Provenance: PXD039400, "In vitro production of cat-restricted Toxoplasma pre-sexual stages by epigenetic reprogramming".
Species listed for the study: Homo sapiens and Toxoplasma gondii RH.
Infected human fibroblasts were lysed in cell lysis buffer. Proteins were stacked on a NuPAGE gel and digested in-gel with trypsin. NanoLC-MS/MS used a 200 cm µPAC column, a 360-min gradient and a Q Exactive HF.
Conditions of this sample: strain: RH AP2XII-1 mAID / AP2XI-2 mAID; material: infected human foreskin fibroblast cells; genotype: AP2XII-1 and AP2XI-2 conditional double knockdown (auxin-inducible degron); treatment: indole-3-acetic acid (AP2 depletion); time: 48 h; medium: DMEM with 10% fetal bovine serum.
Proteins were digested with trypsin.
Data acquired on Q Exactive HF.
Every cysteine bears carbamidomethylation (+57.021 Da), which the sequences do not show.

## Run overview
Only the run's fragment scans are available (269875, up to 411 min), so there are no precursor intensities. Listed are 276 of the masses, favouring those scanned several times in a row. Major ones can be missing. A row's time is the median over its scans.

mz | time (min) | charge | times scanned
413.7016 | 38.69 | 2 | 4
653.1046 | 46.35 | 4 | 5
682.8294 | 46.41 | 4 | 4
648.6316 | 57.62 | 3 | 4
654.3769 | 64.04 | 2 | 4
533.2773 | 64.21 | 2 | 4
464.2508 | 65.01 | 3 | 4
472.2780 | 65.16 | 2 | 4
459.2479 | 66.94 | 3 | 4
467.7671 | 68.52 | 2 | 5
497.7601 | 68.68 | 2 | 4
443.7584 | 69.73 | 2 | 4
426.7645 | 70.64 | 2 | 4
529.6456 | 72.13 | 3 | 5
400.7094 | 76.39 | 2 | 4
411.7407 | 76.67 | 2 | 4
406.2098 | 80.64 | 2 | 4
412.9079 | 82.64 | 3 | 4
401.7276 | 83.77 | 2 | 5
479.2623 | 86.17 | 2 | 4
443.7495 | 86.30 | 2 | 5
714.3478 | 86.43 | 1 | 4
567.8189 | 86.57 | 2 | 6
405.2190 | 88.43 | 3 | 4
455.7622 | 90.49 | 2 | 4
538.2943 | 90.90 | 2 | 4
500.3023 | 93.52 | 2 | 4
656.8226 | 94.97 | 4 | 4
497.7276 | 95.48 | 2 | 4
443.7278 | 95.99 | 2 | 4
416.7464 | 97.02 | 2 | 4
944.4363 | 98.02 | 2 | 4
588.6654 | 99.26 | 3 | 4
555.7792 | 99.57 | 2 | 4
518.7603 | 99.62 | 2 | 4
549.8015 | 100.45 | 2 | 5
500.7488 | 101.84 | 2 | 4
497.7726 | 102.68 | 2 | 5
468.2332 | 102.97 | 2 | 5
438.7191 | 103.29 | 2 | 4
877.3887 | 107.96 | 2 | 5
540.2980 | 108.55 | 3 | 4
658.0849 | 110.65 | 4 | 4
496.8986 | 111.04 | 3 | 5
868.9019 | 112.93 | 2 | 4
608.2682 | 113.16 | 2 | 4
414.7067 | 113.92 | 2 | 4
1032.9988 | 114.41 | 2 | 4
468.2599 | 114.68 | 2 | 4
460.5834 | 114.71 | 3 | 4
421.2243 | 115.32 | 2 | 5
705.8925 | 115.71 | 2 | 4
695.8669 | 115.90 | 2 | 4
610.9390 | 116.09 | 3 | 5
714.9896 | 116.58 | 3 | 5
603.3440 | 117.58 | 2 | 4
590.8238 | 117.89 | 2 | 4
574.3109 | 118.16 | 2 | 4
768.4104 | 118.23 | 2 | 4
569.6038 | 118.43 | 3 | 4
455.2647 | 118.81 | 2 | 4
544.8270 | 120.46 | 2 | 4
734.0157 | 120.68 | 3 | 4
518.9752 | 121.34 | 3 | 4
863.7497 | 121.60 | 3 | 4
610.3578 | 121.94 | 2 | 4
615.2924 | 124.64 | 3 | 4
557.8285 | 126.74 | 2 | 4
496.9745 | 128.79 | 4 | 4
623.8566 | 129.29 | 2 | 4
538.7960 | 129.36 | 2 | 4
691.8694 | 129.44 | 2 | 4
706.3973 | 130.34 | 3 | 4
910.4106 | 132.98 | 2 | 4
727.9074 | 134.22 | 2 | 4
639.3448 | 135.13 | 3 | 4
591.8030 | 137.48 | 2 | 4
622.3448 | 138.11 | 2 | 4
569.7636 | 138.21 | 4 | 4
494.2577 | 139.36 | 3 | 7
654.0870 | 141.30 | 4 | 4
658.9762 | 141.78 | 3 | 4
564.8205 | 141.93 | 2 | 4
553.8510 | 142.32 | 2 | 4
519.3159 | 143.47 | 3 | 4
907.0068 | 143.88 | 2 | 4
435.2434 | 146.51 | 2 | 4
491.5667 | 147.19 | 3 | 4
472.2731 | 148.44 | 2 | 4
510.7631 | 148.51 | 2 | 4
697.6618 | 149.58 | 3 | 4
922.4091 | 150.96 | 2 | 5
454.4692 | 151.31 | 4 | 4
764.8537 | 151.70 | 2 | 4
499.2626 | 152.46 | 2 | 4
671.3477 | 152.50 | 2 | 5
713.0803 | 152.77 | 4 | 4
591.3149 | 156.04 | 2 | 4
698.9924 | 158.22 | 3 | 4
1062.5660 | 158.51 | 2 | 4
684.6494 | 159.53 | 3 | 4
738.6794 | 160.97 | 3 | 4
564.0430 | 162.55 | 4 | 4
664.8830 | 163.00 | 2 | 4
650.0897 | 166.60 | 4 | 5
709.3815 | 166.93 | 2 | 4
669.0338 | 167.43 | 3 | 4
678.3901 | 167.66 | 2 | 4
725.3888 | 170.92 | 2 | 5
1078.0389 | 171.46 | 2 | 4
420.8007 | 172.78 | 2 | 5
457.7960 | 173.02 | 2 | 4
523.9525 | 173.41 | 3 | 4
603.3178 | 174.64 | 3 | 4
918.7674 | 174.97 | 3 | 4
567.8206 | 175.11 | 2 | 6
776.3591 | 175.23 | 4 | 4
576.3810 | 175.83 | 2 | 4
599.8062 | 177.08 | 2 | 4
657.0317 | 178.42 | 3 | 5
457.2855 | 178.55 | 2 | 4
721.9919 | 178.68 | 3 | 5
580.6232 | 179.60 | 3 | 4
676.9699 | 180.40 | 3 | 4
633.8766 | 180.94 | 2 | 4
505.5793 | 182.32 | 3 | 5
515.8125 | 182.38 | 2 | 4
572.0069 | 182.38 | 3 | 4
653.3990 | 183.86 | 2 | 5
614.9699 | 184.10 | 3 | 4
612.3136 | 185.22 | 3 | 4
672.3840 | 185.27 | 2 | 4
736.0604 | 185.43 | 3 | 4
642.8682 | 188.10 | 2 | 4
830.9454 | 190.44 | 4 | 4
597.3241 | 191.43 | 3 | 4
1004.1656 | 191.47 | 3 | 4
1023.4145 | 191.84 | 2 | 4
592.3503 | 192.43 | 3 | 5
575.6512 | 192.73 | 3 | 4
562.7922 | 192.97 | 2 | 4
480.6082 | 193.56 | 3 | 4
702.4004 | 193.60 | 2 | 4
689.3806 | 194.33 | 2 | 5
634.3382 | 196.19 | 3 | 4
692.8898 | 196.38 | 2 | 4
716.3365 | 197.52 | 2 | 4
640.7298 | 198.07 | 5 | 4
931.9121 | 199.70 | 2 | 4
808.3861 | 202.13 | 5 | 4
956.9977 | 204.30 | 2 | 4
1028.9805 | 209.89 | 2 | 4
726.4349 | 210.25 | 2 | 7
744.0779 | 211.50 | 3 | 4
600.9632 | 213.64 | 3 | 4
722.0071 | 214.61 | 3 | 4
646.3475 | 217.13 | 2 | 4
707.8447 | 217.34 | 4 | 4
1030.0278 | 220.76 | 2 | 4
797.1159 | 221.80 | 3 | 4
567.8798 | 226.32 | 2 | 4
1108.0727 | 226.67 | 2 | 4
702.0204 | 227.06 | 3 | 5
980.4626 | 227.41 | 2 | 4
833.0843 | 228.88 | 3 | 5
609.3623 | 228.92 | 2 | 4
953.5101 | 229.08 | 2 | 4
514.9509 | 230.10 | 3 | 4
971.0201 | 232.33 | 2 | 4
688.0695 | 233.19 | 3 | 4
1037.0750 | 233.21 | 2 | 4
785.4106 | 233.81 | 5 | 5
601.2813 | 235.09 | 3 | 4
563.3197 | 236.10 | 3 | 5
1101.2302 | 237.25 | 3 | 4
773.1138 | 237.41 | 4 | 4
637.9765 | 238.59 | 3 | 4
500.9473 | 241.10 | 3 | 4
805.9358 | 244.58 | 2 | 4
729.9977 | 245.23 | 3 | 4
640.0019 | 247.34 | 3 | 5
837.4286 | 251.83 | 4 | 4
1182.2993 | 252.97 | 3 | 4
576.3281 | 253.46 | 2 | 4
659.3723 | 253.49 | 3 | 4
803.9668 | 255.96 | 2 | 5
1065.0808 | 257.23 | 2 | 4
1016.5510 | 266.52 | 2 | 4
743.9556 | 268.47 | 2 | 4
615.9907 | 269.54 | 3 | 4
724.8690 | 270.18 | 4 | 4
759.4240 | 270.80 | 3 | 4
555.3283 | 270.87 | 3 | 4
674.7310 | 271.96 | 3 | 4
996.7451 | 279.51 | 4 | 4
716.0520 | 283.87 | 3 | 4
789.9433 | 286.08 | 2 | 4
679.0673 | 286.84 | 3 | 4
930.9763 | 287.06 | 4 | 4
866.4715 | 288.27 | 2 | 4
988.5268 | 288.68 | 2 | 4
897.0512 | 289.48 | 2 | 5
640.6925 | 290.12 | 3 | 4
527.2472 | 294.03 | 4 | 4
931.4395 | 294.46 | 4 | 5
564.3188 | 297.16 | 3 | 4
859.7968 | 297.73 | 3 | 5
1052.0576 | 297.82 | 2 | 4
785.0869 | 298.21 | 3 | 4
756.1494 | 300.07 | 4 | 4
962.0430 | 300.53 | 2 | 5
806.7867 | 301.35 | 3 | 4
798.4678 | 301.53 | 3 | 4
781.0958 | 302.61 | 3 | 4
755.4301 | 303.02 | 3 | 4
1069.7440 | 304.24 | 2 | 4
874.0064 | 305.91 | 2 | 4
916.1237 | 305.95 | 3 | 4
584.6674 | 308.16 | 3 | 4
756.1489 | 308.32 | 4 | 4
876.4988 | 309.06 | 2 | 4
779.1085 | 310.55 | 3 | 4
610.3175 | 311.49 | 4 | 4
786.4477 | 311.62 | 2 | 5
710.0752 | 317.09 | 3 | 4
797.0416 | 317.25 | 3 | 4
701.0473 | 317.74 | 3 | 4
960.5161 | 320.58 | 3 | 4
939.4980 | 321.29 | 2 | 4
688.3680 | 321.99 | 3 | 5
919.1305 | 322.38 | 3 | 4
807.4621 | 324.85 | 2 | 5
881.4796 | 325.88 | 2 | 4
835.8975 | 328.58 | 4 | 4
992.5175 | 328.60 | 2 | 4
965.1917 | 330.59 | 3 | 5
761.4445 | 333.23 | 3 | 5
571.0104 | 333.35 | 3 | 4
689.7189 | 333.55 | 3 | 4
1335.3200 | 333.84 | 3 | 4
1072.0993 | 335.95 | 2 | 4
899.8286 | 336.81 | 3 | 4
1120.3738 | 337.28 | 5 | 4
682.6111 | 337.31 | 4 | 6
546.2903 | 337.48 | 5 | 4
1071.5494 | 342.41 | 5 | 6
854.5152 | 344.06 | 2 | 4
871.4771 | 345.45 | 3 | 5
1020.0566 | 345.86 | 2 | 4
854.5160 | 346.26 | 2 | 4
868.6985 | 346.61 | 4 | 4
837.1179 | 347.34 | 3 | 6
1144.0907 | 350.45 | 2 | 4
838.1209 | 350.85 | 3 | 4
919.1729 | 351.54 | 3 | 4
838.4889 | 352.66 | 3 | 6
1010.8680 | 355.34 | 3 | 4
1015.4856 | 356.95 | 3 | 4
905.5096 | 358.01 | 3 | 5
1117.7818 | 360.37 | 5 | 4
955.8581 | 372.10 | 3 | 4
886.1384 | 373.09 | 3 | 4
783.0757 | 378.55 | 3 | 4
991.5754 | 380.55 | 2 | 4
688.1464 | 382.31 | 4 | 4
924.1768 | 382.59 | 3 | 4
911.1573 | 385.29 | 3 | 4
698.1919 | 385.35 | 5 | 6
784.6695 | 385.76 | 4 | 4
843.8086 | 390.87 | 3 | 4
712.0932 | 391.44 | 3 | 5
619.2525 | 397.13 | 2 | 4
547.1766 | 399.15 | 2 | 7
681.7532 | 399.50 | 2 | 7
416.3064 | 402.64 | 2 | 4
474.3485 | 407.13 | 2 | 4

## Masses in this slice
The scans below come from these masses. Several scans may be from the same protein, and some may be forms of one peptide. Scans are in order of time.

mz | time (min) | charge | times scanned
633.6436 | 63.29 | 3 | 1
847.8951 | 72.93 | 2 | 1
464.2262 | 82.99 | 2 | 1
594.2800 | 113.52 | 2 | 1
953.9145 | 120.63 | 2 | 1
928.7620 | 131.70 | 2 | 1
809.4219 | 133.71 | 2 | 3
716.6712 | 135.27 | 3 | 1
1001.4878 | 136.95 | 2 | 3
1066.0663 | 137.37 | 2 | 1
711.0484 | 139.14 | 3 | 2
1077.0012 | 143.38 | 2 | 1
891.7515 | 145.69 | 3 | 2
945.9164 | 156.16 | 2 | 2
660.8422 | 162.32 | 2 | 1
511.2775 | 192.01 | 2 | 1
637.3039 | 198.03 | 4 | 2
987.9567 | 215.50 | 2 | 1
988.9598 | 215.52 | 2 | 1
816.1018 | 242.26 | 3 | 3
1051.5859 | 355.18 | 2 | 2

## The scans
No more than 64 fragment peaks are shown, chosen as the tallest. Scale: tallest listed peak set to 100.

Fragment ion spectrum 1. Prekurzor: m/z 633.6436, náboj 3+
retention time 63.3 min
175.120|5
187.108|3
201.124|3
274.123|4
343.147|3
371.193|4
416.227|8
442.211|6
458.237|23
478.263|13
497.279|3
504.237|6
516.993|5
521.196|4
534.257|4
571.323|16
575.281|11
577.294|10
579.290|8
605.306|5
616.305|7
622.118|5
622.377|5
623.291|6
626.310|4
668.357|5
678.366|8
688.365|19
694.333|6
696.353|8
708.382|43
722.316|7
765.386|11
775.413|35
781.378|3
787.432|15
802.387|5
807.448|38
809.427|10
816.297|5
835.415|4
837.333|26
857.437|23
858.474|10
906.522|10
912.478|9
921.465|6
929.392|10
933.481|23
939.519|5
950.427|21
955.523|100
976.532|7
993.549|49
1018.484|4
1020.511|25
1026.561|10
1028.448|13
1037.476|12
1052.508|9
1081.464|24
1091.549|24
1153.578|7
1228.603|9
Annotation: [(175.12, "y1"), (416.23, "y4"), (579.29, "y5"), (678.37, "y6"), (765.39, "y7"), (933.48, "y9"), (1020.51, "y10"), (1091.55, "y11"), (1228.60, "y12"), (458.24, "y9-H2O²⁺"), (623.29, "internal PSGPFH")]
Ranked matches:
#1 GQPSGPFHASPASVYPSGR: firm, 99%
Apparently also in the isolation window: LCSVVHLPADR, charge 2, m/z 633.84; its peaks: b2 274.12, y5 571.32, b6 696.35, y6 708.38, y7 807.45, y8 906.52, y9 993.55, y10 1153.58

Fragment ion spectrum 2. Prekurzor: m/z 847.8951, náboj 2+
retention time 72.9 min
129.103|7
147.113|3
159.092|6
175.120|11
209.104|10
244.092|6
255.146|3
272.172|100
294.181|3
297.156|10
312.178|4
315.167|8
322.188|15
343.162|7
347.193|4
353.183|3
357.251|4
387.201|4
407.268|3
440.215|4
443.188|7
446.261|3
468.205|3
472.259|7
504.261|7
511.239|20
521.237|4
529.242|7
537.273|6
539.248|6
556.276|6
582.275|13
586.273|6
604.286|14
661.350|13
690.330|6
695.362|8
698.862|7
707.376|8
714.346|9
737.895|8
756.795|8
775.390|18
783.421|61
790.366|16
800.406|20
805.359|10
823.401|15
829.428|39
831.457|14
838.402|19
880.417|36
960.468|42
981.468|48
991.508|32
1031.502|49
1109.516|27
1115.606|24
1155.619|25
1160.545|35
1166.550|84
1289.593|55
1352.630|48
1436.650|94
Annotation: [(175.12, "y1"), (272.17, "y2"), (387.20, "y3"), (823.40, "y7"), (880.42, "y8"), (981.47, "y9"), (1109.52, "y10"), (1166.55, "y11"), (1352.63, "y12"), (244.09, "b3"), (343.16, "b4"), (529.24, "b5"), (586.27, "b6"), (255.15, "y2-NH3"), (511.24, "b5-H2O"), (315.17, "a4"), (159.09, "imm(W)")]
Ranked matches:
#1 EGGVWGQTGSSYVDPR: firm, 99%

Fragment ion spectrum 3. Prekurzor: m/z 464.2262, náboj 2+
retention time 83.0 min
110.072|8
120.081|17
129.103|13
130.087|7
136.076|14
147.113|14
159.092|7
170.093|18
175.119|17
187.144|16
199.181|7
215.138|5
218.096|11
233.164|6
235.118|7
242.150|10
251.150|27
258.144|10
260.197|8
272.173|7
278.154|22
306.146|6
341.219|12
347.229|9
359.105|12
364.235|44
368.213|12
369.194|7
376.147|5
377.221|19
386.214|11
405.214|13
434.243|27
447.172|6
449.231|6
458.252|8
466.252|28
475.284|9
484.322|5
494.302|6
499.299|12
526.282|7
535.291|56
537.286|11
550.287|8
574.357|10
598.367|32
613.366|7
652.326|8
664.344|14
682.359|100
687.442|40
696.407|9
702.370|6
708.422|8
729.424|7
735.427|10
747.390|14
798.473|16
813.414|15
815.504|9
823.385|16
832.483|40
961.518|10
Annotation: [(147.11, "y1"), (278.15, "y2"), (377.22, "y3"), (434.24, "y4"), (535.29, "y5"), (682.36, "y6"), (129.10, "y1-H2O"), (130.09, "y1-NH3"), (664.34, "y6-H2O"), (218.10, "a2"), (258.14, "internal TGV"), (306.15, "internal FTG"), (405.21, "internal FTGV"), (120.08, "imm(F)")]
Ranked matches:
#1 NMFTGVMK: firm, 99%
Apparently also in the isolation window: LQLVQLSK, charge 2, m/z 464.80; its peaks: b2 242.15, y3 347.23, y5 574.36, y6 687.44, y7 815.50

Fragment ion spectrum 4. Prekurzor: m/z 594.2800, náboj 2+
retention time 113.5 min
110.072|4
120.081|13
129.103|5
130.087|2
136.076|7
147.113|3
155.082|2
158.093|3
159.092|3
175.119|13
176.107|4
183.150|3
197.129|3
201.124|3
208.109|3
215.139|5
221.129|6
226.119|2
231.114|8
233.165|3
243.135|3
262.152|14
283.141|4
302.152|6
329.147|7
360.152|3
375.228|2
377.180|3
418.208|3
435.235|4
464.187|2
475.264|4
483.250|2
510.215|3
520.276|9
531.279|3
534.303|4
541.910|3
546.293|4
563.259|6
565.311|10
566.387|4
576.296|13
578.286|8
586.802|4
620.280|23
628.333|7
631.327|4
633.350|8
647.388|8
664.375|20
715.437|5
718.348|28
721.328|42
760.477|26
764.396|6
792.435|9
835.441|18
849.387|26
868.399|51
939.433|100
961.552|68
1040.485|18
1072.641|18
Annotation: [(175.12, "y1"), (262.15, "y2"), (377.18, "y3"), (563.26, "y4"), (620.28, "y5"), (721.33, "y6"), (868.40, "y7"), (939.43, "y8"), (1040.49, "y9"), (158.09, "y1-NH3"), (360.15, "y3-NH3"), (231.11, "b2-H2O"), (302.15, "b3-H2O"), (221.13, "a2"), (120.08, "imm(F)"), (159.09, "imm(W)")]
Ranked matches:
#1 FTAFTGWDSR: firm, 99%

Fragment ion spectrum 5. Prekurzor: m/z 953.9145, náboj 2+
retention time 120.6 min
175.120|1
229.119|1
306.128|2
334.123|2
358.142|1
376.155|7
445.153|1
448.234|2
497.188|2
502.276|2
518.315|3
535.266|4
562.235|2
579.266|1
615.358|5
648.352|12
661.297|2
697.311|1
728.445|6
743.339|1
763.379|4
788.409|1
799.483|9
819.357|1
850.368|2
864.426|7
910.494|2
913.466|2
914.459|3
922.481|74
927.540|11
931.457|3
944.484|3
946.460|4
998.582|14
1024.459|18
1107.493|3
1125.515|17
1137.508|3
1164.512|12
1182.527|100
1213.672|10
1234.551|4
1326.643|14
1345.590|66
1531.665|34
Annotation: [(175.12, "y1"), (448.23, "y3"), (535.27, "y4"), (648.35, "y5"), (763.38, "y6"), (864.43, "y7"), (1024.46, "y8"), (1125.52, "y9"), (1182.53, "y10"), (1345.59, "y11"), (1531.67, "y12"), (229.12, "b2"), (376.16, "b3"), (562.24, "b4"), (1107.49, "y9-H2O"), (1164.51, "y10-H2O"), (358.14, "b3-H2O"), (661.30, "b5-CH4SO"), (306.13, "internal M[Oxidation]W-CO"), (334.12, "internal M[Oxidation]W"), (497.19, "internal M[Oxidation]WY")]
Ranked matches:
#1 VEM[Oxidation]WYGTCTDLSCIR: firm, 99%
Apparently also in the isolation window: FGGGGDAGSKGPM[Oxidation]VSAQESQAQAILQQAR, charge 3, m/z 954.80; its peaks: y4 502.28, y5 615.36, y6 728.45, y7 799.48, y8 927.54, y9 998.58, y11 1213.67, b14 1234.55

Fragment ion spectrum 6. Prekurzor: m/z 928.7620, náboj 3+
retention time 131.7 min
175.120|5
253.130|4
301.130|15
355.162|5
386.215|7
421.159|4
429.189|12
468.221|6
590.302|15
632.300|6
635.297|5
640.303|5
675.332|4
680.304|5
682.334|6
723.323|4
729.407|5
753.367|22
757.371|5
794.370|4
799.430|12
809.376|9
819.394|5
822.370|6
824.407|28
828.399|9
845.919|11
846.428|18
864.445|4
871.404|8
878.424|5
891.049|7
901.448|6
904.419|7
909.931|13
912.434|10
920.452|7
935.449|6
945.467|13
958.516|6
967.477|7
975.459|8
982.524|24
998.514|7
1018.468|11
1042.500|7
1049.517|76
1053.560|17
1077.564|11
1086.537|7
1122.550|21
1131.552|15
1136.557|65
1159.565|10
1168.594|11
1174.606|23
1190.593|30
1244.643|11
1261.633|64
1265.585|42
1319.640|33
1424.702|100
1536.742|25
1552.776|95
Annotation: [(175.12, "y1"), (386.22, "y3"), (590.30, "y5"), (753.37, "y6"), (824.41, "y7"), (1049.52, "y9"), (1136.56, "y10"), (1265.59, "y11"), (935.45, "y8-NH3"), (468.22, "b6-H2O"), (822.37, "b9-H2O"), (355.16, "internal PQE")]
Ranked matches:
#1 GGQGSVPQEPGSGAFYESPQAYGFPNR: good, 90%

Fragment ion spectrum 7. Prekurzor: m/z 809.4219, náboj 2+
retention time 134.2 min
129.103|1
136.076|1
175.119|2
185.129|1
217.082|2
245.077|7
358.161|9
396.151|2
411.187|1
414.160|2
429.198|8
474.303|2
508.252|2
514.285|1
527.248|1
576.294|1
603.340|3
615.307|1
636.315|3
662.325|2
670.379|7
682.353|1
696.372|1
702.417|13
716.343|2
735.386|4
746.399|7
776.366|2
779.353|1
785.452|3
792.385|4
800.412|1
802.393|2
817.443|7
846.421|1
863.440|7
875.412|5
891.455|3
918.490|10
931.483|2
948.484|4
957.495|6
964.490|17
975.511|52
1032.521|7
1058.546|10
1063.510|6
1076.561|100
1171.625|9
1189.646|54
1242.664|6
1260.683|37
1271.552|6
Annotation: [(175.12, "y1"), (474.30, "y4"), (702.42, "y6"), (817.44, "y7"), (918.49, "y8"), (975.51, "y9"), (1076.56, "y10"), (1189.65, "y11"), (1260.68, "y12"), (245.08, "b2"), (358.16, "b3"), (429.20, "b4"), (957.50, "y9-H2O"), (1058.55, "y10-H2O"), (1171.63, "y11-H2O"), (1242.66, "y12-H2O"), (411.19, "b4-H2O"), (217.08, "a2"), (800.41, "precursor-H2O²⁺"), (185.13, "internal IA")]
Ranked matches:
#1 DEIALTGTDVELVSR: firm, 99%

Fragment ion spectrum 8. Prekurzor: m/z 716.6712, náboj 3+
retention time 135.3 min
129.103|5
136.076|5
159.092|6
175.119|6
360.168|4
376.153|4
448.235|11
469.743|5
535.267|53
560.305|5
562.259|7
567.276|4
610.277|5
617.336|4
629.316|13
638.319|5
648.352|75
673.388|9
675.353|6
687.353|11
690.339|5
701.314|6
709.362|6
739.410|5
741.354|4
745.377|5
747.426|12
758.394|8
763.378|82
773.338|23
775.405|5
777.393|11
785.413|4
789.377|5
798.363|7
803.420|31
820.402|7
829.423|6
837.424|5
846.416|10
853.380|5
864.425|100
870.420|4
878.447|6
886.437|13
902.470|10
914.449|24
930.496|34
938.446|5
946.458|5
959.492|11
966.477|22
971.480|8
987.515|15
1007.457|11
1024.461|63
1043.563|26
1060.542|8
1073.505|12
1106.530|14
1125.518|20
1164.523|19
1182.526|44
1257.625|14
Compared with scan 5, the neutral mass is about 241.18 Da heavier. The peaks in common include that scan's y1, y3, y4, y5, y6, y7, y8 and y10. Moved by the same mass: scan 5's b3 to 617.34 (b5 here), b4 to 803.42 (b6 here).
Annotation: [(175.12, "y1"), (448.24, "y3"), (535.27, "y4"), (648.35, "y5"), (763.38, "y6"), (864.43, "y7"), (1024.46, "y8"), (1182.53, "y10"), (617.34, "b5"), (803.42, "b6"), (966.48, "b7"), (846.42, "y7-H2O"), (1164.52, "y10-H2O"), (1106.53, "b9-H2O"), (798.36, "b13-H2O²⁺"), (376.15, "internal VEM[Oxidation]"), (136.08, "imm(Y)"), (159.09, "imm(W)")]
Ranked matches:
#1 LKVEM[Oxidation]WYGTCTDLSCIR: firm, 99%

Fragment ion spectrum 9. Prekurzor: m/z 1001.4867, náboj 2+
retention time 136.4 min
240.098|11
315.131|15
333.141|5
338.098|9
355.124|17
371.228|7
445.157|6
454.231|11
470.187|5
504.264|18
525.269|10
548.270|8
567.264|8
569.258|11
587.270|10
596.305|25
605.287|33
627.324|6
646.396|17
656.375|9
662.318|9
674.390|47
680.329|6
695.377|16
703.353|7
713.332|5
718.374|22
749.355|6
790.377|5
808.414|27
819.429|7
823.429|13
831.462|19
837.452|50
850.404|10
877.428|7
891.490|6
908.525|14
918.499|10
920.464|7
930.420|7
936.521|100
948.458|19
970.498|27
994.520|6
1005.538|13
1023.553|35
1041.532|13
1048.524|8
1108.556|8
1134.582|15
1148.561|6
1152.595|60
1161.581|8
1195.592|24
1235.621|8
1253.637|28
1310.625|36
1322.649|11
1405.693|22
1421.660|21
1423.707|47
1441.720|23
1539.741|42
Annotation: [(333.14, "y3"), (674.39, "b6"), (837.45, "b7"), (936.52, "b8"), (1023.55, "b9"), (1152.60, "b10"), (1253.64, "b11"), (627.32, "b11²⁺"), (1441.72, "b13"), (315.13, "y3-H2O"), (445.16, "y4-NH3"), (656.38, "b6-H2O"), (1005.54, "b9-H2O"), (1134.58, "b10-H2O"), (1423.71, "b13-H2O"), (948.46, "b17-NH3²⁺"), (646.40, "a6"), (908.53, "a8")]
Ranked matches:
#1 KFLDGIYVSETSTVEQDA: good, 90%
Apparently also in the isolation window: TVDFTQDSNYLLTGGQDK, charge 2, m/z 1001.47; its peaks: y6 605.29, y7 718.37, y8 831.46, y9 994.52, y11 1195.59, y12 1310.63, y14 1539.74

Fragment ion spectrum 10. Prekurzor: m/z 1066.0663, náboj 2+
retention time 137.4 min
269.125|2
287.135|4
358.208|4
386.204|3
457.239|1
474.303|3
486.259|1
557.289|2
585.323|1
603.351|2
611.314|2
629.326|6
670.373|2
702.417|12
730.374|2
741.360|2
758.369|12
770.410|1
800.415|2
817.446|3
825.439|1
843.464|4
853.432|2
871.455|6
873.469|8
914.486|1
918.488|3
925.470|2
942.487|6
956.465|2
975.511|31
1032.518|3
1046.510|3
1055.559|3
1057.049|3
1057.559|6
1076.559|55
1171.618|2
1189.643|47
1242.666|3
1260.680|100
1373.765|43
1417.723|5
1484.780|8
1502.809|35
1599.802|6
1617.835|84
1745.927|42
Against scan 7, this peptide measures about 513.29 Da heavier. The peaks in common include scan 7's y4, y6, y7, y8, y9, y10, y11 and y12. Shifted by that mass: scan 7's b2 to 758.37 (b7 here), b3 to 871.46 (b8 here), b4 to 942.49 (b9 here).
Annotation: [(474.30, "y4"), (603.35, "y5"), (702.42, "y6"), (817.45, "y7"), (918.49, "y8"), (975.51, "y9"), (1076.56, "y10"), (1189.64, "y11"), (1260.68, "y12"), (1373.77, "y13"), (1502.81, "y14"), (1617.84, "y15"), (1745.93, "y16"), (873.47, "y16²⁺"), (287.14, "b3"), (386.20, "b4"), (629.33, "b6"), (758.37, "b7"), (871.46, "b8"), (942.49, "b9"), (800.42, "y7-NH3"), (1242.67, "y12-H2O"), (914.49, "y17-NH3²⁺"), (269.13, "b3-H2O"), (611.31, "b6-H2O"), (925.47, "b9-NH3"), (358.21, "a4"), (730.37, "a7"), (843.46, "a8"), (1057.56, "precursor-NH3²⁺"), (457.24, "internal NVKD"), (486.26, "internal KDEI")]
Ranked matches:
#1 ATNVKDEIALTGTDVELVSR: firm, 99%

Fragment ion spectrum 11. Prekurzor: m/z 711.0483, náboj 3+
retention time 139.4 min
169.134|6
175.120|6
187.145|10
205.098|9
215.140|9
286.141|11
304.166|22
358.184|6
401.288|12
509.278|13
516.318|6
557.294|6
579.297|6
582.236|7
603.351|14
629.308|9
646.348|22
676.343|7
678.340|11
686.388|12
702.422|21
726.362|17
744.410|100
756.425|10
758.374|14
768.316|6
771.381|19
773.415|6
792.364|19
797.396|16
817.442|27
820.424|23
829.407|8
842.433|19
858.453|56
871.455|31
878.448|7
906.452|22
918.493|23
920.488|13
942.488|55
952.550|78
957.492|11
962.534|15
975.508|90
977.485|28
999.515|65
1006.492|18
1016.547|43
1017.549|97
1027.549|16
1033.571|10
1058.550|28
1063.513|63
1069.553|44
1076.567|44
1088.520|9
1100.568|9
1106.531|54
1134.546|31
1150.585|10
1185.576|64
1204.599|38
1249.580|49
Same neutral mass as scan 10, in a different charge state, but 2 min later. The peaks in common include scan 10's b8, b9, y5, y6, y7, y8, y9 and y10.
Annotation: [(175.12, "y1"), (603.35, "y5"), (702.42, "y6"), (817.44, "y7"), (918.49, "y8"), (975.51, "y9"), (1076.57, "y10"), (758.37, "b7"), (871.46, "b8"), (942.49, "b9"), (829.41, "b16²⁺"), (957.49, "y9-H2O"), (1058.55, "y10-H2O"), (820.42, "b16-H2O²⁺")]
Ranked matches:
#1 ATNVKDEIALTGTDVELVSR: firm, 99%

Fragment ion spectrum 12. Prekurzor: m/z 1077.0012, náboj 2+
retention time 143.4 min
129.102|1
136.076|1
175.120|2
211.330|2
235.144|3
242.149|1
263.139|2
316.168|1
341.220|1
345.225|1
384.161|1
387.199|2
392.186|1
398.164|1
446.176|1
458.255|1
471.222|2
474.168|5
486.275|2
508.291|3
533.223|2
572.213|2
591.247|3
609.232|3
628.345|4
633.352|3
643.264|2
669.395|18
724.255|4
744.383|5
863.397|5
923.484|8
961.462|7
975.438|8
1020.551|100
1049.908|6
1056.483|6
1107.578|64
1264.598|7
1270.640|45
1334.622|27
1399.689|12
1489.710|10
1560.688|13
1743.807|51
Annotation: [(175.12, "y1"), (345.23, "y3"), (508.29, "y4"), (923.48, "y9"), (1020.55, "y10"), (1107.58, "y11"), (1270.64, "y12"), (1399.69, "y13"), (1743.81, "y16"), (263.14, "b2"), (863.40, "y16-H2O²⁺"), (235.14, "a2"), (474.17, "internal PSCE"), (136.08, "imm(Y)")]
Ranked matches:
#1 VYFPSCEYSPSGGTLYAVR: good, 90%

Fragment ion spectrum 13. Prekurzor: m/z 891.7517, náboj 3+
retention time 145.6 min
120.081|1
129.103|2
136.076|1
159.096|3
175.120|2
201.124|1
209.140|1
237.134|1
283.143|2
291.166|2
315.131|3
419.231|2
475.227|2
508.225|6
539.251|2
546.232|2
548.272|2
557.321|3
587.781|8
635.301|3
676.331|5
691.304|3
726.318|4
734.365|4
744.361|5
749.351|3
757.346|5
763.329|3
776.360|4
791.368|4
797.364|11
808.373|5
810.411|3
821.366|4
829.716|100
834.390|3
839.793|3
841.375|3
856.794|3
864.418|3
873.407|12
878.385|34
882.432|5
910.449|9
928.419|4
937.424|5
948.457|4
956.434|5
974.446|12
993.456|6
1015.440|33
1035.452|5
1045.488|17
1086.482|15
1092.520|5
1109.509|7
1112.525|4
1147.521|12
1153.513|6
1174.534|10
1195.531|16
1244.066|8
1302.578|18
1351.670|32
Annotation: [(291.17, "y3"), (548.27, "y5"), (635.30, "y6"), (821.37, "y8"), (878.39, "y9"), (1015.44, "y10"), (508.23, "y10²⁺"), (1086.48, "y11"), (757.35, "y15²⁺"), (993.46, "y19²⁺"), (1195.53, "y23²⁺"), (797.36, "y23³⁺"), (1244.07, "y24²⁺"), (829.72, "y24³⁺"), (129.10, "y1-H2O"), (136.08, "imm(Y)")]
Ranked matches:
#1 SVPPSGYLEETAEQVAHGGESEQSGK: good, 90%

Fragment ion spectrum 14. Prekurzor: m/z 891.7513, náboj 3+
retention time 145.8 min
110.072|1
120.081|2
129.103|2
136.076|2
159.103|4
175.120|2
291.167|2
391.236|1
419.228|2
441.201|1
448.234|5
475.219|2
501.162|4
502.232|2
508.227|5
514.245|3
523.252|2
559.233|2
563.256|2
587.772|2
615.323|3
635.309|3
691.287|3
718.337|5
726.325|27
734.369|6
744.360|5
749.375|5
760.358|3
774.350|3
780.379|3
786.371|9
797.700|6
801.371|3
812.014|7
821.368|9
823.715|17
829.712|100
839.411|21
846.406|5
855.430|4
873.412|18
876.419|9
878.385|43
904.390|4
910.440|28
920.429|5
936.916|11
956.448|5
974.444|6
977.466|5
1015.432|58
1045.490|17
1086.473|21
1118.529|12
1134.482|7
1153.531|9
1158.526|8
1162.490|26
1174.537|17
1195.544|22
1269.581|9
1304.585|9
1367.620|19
Same precursor as scan 13 and at about the same time. Recurring here: scan 13's y6, y8, y9, y10, y10²⁺, y11, y23²⁺ and y24³⁺.
Annotation: [(291.17, "y3"), (419.23, "y4"), (635.31, "y6"), (821.37, "y8"), (878.39, "y9"), (1015.43, "y10"), (508.23, "y10²⁺"), (1086.47, "y11"), (936.92, "y18²⁺"), (1195.54, "y23²⁺"), (829.71, "y24³⁺"), (129.10, "y1-H2O"), (502.23, "internal PPSGY"), (110.07, "imm(H)"), (136.08, "imm(Y)")]
Ranked matches:
#1 SVPPSGYLEETAEQVAHGGESEQSGK: good, 90%

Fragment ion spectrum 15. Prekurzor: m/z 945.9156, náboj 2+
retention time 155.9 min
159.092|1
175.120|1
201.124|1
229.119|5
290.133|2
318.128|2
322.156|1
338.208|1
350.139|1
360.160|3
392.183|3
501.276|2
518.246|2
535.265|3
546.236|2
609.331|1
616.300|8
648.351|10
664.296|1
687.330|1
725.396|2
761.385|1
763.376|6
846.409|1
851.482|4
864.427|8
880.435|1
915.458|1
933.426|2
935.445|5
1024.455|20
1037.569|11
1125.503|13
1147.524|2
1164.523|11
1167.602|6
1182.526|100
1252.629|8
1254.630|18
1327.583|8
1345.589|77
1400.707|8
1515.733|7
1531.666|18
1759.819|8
Against scan 5, the neutral mass is about 16.00 Da lighter. The peaks in common include that scan's y5, y6, y7, y8, y9, y10, y11 and y12. Shifted by that mass: scan 5's b3 to 360.16, b4 to 546.24.
Annotation: [(175.12, "y1"), (535.27, "y4"), (648.35, "y5"), (763.38, "y6"), (864.43, "y7"), (1024.46, "y8"), (1125.50, "y9"), (1182.53, "y10"), (1345.59, "y11"), (1531.67, "y12"), (229.12, "b2"), (360.16, "b3"), (546.24, "b4"), (518.25, "y4-NH3"), (846.41, "y7-H2O"), (1164.52, "y10-H2O"), (1327.58, "y11-H2O"), (664.30, "y11-H2O²⁺"), (201.12, "a2"), (290.13, "internal MW-CO"), (318.13, "internal MW"), (159.09, "imm(W)")]
Ranked matches:
#1 VEMWYGTCTDLSCIR: firm, 99%

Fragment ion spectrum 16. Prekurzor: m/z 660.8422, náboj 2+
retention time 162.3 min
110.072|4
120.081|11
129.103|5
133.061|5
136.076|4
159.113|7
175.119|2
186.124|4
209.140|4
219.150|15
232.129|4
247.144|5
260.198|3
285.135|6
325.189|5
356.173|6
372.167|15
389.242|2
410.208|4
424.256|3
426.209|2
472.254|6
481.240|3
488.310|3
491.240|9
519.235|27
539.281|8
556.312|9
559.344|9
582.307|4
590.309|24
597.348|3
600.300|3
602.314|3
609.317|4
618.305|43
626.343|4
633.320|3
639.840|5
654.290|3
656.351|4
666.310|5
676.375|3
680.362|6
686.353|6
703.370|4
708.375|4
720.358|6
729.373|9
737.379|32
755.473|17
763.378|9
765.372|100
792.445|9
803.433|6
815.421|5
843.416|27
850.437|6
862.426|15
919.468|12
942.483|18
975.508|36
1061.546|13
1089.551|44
Annotation: [(133.06, "y1"), (232.13, "y2"), (556.31, "y5"), (247.14, "b2"), (410.21, "b3"), (481.24, "b4"), (618.31, "b5"), (765.37, "b6"), (862.43, "b7"), (975.51, "b8"), (1089.55, "b9"), (539.28, "y5-NH3"), (686.35, "y6-NH3"), (219.15, "a2"), (590.31, "a5"), (737.38, "a6"), (285.14, "internal HF"), (325.19, "internal PIN"), (356.17, "internal AHF"), (372.17, "internal YAH"), (424.26, "internal PINV"), (472.25, "internal FPIN"), (519.24, "internal YAHF"), (110.07, "imm(H)"), (120.08, "imm(F)"), (136.08, "imm(Y)")]
Ranked matches:
#1 FVYAHFPINVN: firm, 99%

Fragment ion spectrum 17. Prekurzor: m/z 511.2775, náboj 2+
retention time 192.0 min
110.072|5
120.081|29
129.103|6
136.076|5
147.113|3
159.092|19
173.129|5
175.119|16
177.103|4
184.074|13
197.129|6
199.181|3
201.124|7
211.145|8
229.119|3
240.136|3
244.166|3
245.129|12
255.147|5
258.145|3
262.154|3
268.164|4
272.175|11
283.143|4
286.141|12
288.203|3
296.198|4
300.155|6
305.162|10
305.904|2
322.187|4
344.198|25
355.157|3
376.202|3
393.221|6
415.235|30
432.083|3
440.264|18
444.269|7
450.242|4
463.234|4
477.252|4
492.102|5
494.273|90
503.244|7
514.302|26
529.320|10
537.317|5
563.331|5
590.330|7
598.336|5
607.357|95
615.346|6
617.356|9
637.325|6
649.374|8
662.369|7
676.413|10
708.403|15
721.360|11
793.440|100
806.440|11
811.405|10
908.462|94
Annotation: [(175.12, "y1"), (322.19, "y2"), (393.22, "y3"), (494.27, "y4"), (607.36, "y5"), (793.44, "y6"), (908.46, "y7"), (229.12, "b2"), (305.16, "y2-NH3"), (376.20, "y3-NH3"), (590.33, "y5-NH3"), (201.12, "a2"), (120.08, "imm(F)"), (159.09, "imm(W)")]
Ranked matches:
#1 LDWITAFR: firm, 99%

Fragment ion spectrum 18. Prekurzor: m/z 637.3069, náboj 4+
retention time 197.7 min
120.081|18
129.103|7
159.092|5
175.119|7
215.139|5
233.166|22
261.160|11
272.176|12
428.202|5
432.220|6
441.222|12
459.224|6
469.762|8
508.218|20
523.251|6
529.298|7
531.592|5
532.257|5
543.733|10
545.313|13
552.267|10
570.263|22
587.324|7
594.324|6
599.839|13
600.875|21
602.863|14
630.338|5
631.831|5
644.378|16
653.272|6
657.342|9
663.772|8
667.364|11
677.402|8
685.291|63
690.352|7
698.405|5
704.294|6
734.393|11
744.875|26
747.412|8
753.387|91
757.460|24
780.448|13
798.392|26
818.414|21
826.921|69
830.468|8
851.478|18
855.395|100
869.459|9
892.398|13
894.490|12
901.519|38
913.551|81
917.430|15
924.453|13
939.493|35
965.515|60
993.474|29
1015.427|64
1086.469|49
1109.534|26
Annotation: [(175.12, "y1"), (441.22, "y3"), (570.26, "y4"), (685.29, "y5"), (855.40, "y7"), (428.20, "y7²⁺"), (1015.43, "y8"), (508.22, "y8²⁺"), (1086.47, "y9"), (543.73, "y9²⁺"), (663.77, "y11-H2O²⁺"), (677.40, "b6-NH3"), (939.49, "b8-NH3"), (469.76, "b8-H2O²⁺"), (657.34, "b11-H2O²⁺"), (459.22, "internal PVFD"), (120.08, "imm(F)")]
Ranked matches:
#1 QQIKPVFDFVEEACGLDEHER: good, 90%

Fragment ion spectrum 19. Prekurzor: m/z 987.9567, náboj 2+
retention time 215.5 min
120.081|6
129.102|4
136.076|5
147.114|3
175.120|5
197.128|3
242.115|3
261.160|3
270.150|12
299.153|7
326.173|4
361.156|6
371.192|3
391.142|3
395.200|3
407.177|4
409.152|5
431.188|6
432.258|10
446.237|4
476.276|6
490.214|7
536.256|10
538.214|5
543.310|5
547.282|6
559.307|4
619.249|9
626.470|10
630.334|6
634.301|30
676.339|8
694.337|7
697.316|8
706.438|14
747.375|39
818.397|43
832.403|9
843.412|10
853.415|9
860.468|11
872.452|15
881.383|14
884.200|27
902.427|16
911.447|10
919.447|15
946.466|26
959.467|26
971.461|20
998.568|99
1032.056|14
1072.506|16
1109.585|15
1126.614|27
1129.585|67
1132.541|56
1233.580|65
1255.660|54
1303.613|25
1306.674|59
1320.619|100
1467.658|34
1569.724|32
Annotation: [(175.12, "y1"), (432.26, "y4"), (547.28, "y5"), (676.34, "y6"), (747.38, "y7"), (818.40, "y8"), (946.47, "y9"), (1132.54, "y10"), (1233.58, "y11"), (1320.62, "y12"), (1467.66, "y13"), (407.18, "b3"), (1303.61, "y12-NH3"), (490.21, "b4-H2O"), (391.14, "internal CFT-H2O"), (409.15, "internal CFT"), (120.08, "imm(F)")]
Ranked matches:
#1 VCFTFSTWQAAEDAVSR: firm, 99%

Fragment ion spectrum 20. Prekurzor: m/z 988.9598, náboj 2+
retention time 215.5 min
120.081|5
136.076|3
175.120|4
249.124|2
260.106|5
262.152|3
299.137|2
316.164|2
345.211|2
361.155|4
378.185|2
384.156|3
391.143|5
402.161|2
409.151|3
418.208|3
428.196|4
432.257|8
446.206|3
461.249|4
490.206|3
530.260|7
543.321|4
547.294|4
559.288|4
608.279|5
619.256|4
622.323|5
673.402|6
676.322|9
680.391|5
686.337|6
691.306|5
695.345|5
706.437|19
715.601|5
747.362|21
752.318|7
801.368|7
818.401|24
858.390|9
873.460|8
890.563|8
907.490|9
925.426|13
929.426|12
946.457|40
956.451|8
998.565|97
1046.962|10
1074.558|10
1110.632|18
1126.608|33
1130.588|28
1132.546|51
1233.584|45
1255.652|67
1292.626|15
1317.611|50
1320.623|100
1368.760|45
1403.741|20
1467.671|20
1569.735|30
Annotation: [(175.12, "y1"), (262.15, "y2"), (432.26, "y4"), (547.29, "y5"), (676.32, "y6"), (747.36, "y7"), (818.40, "y8"), (946.46, "y9"), (1132.55, "y10"), (1233.58, "y11"), (1320.62, "y12"), (1467.67, "y13"), (858.39, "y15²⁺"), (260.11, "b2"), (530.26, "y5-NH3"), (801.37, "y8-NH3"), (929.43, "y9-NH3"), (608.28, "y11-H2O²⁺"), (490.21, "b4-H2O"), (391.14, "internal CFT-H2O"), (409.15, "internal CFT"), (120.08, "imm(F)")]
Ranked matches:
#1 VCFTFSTWQAAEDAVSR with an M+2 precursor: firm, 99%

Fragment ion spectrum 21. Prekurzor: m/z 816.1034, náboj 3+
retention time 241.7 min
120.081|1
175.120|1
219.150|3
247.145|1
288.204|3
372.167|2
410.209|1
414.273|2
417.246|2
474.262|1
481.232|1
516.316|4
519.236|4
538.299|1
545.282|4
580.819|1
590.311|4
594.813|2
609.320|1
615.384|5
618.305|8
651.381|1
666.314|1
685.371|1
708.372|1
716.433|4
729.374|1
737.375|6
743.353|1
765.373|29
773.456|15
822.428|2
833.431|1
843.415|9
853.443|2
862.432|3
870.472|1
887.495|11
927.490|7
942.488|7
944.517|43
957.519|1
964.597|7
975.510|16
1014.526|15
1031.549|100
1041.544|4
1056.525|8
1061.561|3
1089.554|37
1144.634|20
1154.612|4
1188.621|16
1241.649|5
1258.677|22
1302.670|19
Against scan 16, the neutral mass is about 1125.62 Da heavier. Shared peaks include scan 16's b2, b3, b5, b6, b7, b8 and b9. Shifted by that mass: scan 16's y1 to 1258.68 (y12 here).
Annotation: [(175.12, "y1"), (288.20, "y2"), (417.25, "y3"), (516.32, "y4"), (615.38, "y5"), (716.43, "y6"), (773.46, "y7"), (887.50, "y8"), (944.52, "y9"), (1031.55, "y10"), (1144.63, "y11"), (1258.68, "y12"), (247.15, "b2"), (410.21, "b3"), (618.31, "b5"), (765.37, "b6"), (862.43, "b7"), (975.51, "b8"), (1089.55, "b9"), (545.28, "b9²⁺"), (1188.62, "b10"), (594.81, "b10²⁺"), (1302.67, "b11"), (708.37, "b12²⁺"), (870.47, "y8-NH3"), (927.49, "y9-NH3"), (1014.53, "y10-NH3"), (1241.65, "y12-NH3"), (219.15, "a2"), (590.31, "a5"), (737.38, "a6"), (1061.56, "a9"), (372.17, "internal YAH"), (519.24, "internal YAHF"), (538.30, "internal PINVN"), (651.38, "internal PINVNI"), (120.08, "imm(F)")]
Ranked matches:
#1 FVYAHFPINVNISGNGTVVEIR: firm, 99%

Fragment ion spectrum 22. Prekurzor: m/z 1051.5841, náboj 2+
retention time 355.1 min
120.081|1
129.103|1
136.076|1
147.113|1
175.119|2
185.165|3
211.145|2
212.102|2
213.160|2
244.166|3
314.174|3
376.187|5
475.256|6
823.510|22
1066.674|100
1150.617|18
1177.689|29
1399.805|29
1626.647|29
Annotation: [(147.11, "y1"), (244.17, "y2"), (1066.67, "y10"), (1399.81, "y13"), (213.16, "b2"), (475.26, "b4"), (129.10, "y1-H2O"), (185.17, "a2"), (211.15, "internal IP"), (376.19, "internal LFD"), (120.08, "imm(F)")]
Ranked matches:
#1 VLFDVEFADPPVVFLGIPK: good, 90%

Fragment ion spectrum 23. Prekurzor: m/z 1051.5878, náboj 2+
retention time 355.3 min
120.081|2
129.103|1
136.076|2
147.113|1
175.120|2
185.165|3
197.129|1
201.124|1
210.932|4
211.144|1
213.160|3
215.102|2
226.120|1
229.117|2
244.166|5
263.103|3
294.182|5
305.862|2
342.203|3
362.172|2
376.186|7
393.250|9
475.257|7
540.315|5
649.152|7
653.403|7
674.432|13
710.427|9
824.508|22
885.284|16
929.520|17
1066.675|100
Same precursor as scan 22 and at about the same time. The peaks in common include scan 22's b2, b4, y1, y2 and y10.
Annotation: [(147.11, "y1"), (244.17, "y2"), (674.43, "y6"), (1066.68, "y10"), (213.16, "b2"), (475.26, "b4"), (129.10, "y1-H2O"), (185.17, "a2"), (197.13, "internal PV"), (201.12, "internal VE-CO"), (211.14, "internal IP"), (215.10, "internal DV"), (229.12, "internal VE"), (263.10, "internal FD"), (294.18, "internal PPV"), (362.17, "internal FDV"), (376.19, "internal LFD"), (393.25, "internal PPVV"), (540.32, "internal PPVVF"), (653.40, "internal PPVVFL"), (120.08, "imm(F)")]
Ranked matches:
#1 VLFDVEFADPPVVFLGIPK: good, 90%

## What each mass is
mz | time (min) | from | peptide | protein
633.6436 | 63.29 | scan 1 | GQPSGPFHASPASVYPSGR | RNA binding motif-containing protein (B9Q655)
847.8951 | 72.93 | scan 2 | EGGVWGQTGSSYVDPR | RNA binding motif-containing protein (B9Q655)
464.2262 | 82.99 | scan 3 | NMFTGVMK | 60S ribosomal protein L9, putative (B9PT01)
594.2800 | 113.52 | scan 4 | FTAFTGWDSR | MIC15
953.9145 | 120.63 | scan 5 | VEM[Oxidation]WYGTCTDLSCIR | 60S ribosomal protein L9, putative (B9PT01)
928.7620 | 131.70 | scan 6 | GGQGSVPQEPGSGAFYESPQAYGFPNR | RNA binding motif-containing protein (B9Q655)
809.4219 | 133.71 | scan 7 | DEIALTGTDVELVSR | 60S ribosomal protein L9, putative (B9PT01)
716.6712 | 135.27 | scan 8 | LKVEM[Oxidation]WYGTCTDLSCIR | 60S ribosomal protein L9, putative (B9PT01)
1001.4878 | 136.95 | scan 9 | KFLDGIYVSETSTVEQDA | 60S ribosomal protein L9, putative (B9PT01)
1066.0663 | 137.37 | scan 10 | ATNVKDEIALTGTDVELVSR | 60S ribosomal protein L9, putative (B9PT01)
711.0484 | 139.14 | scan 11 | ATNVKDEIALTGTDVELVSR | 60S ribosomal protein L9, putative (B9PT01)
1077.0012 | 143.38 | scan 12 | VYFPSCEYSPSGGTLYAVR | MIC15
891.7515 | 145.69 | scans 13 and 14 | SVPPSGYLEETAEQVAHGGESEQSGK | MIC15
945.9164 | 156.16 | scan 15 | VEMWYGTCTDLSCIR | 60S ribosomal protein L9, putative (B9PT01)
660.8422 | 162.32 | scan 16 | FVYAHFPINVN | 60S ribosomal protein L9, putative (B9PT01)
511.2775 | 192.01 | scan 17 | LDWITAFR | MIC15
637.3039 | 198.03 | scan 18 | QQIKPVFDFVEEACGLDEHER | MIC15
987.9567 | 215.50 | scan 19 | VCFTFSTWQAAEDAVSR | RNA binding motif-containing protein (B9Q655)
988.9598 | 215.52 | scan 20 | VCFTFSTWQAAEDAVSR with an M+2 precursor | RNA binding motif-containing protein (B9Q655)
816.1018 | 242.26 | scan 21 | FVYAHFPINVNISGNGTVVEIR | 60S ribosomal protein L9, putative (B9PT01)
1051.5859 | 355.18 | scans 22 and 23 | VLFDVEFADPPVVFLGIPK | MIC15

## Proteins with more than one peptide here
- Scans 1, 2, 6, 19 and 20: 4 peptides of RNA binding motif-containing protein (BN1205_018170, B9Q655, Toxoplasma gondii). These scans cover residues 584-602, 676-702, 1214-1229 and 1342-1358 of its 1374 residues.
- Scans 3, 5, 7, 8, 9, 10, 11, 15, 16 and 21: 8 peptides of 60S ribosomal protein L9, putative (BN1205_032480, B9PT01, Toxoplasma gondii). These scans cover residues 54-70, 78-85, 93-114, 136-155 and 173-190 of its 190 residues.
- Scans 4, 12, 13, 14, 17, 18, 22 and 23: 6 peptides of Micronemal protein 15 (MIC15, Q1PA41, Toxoplasma gondii). These scans cover residues 86-104, 1011-1018, 1173-1191, 1616-1625, 1841-1861 and 1947-1972 of its 2909 residues.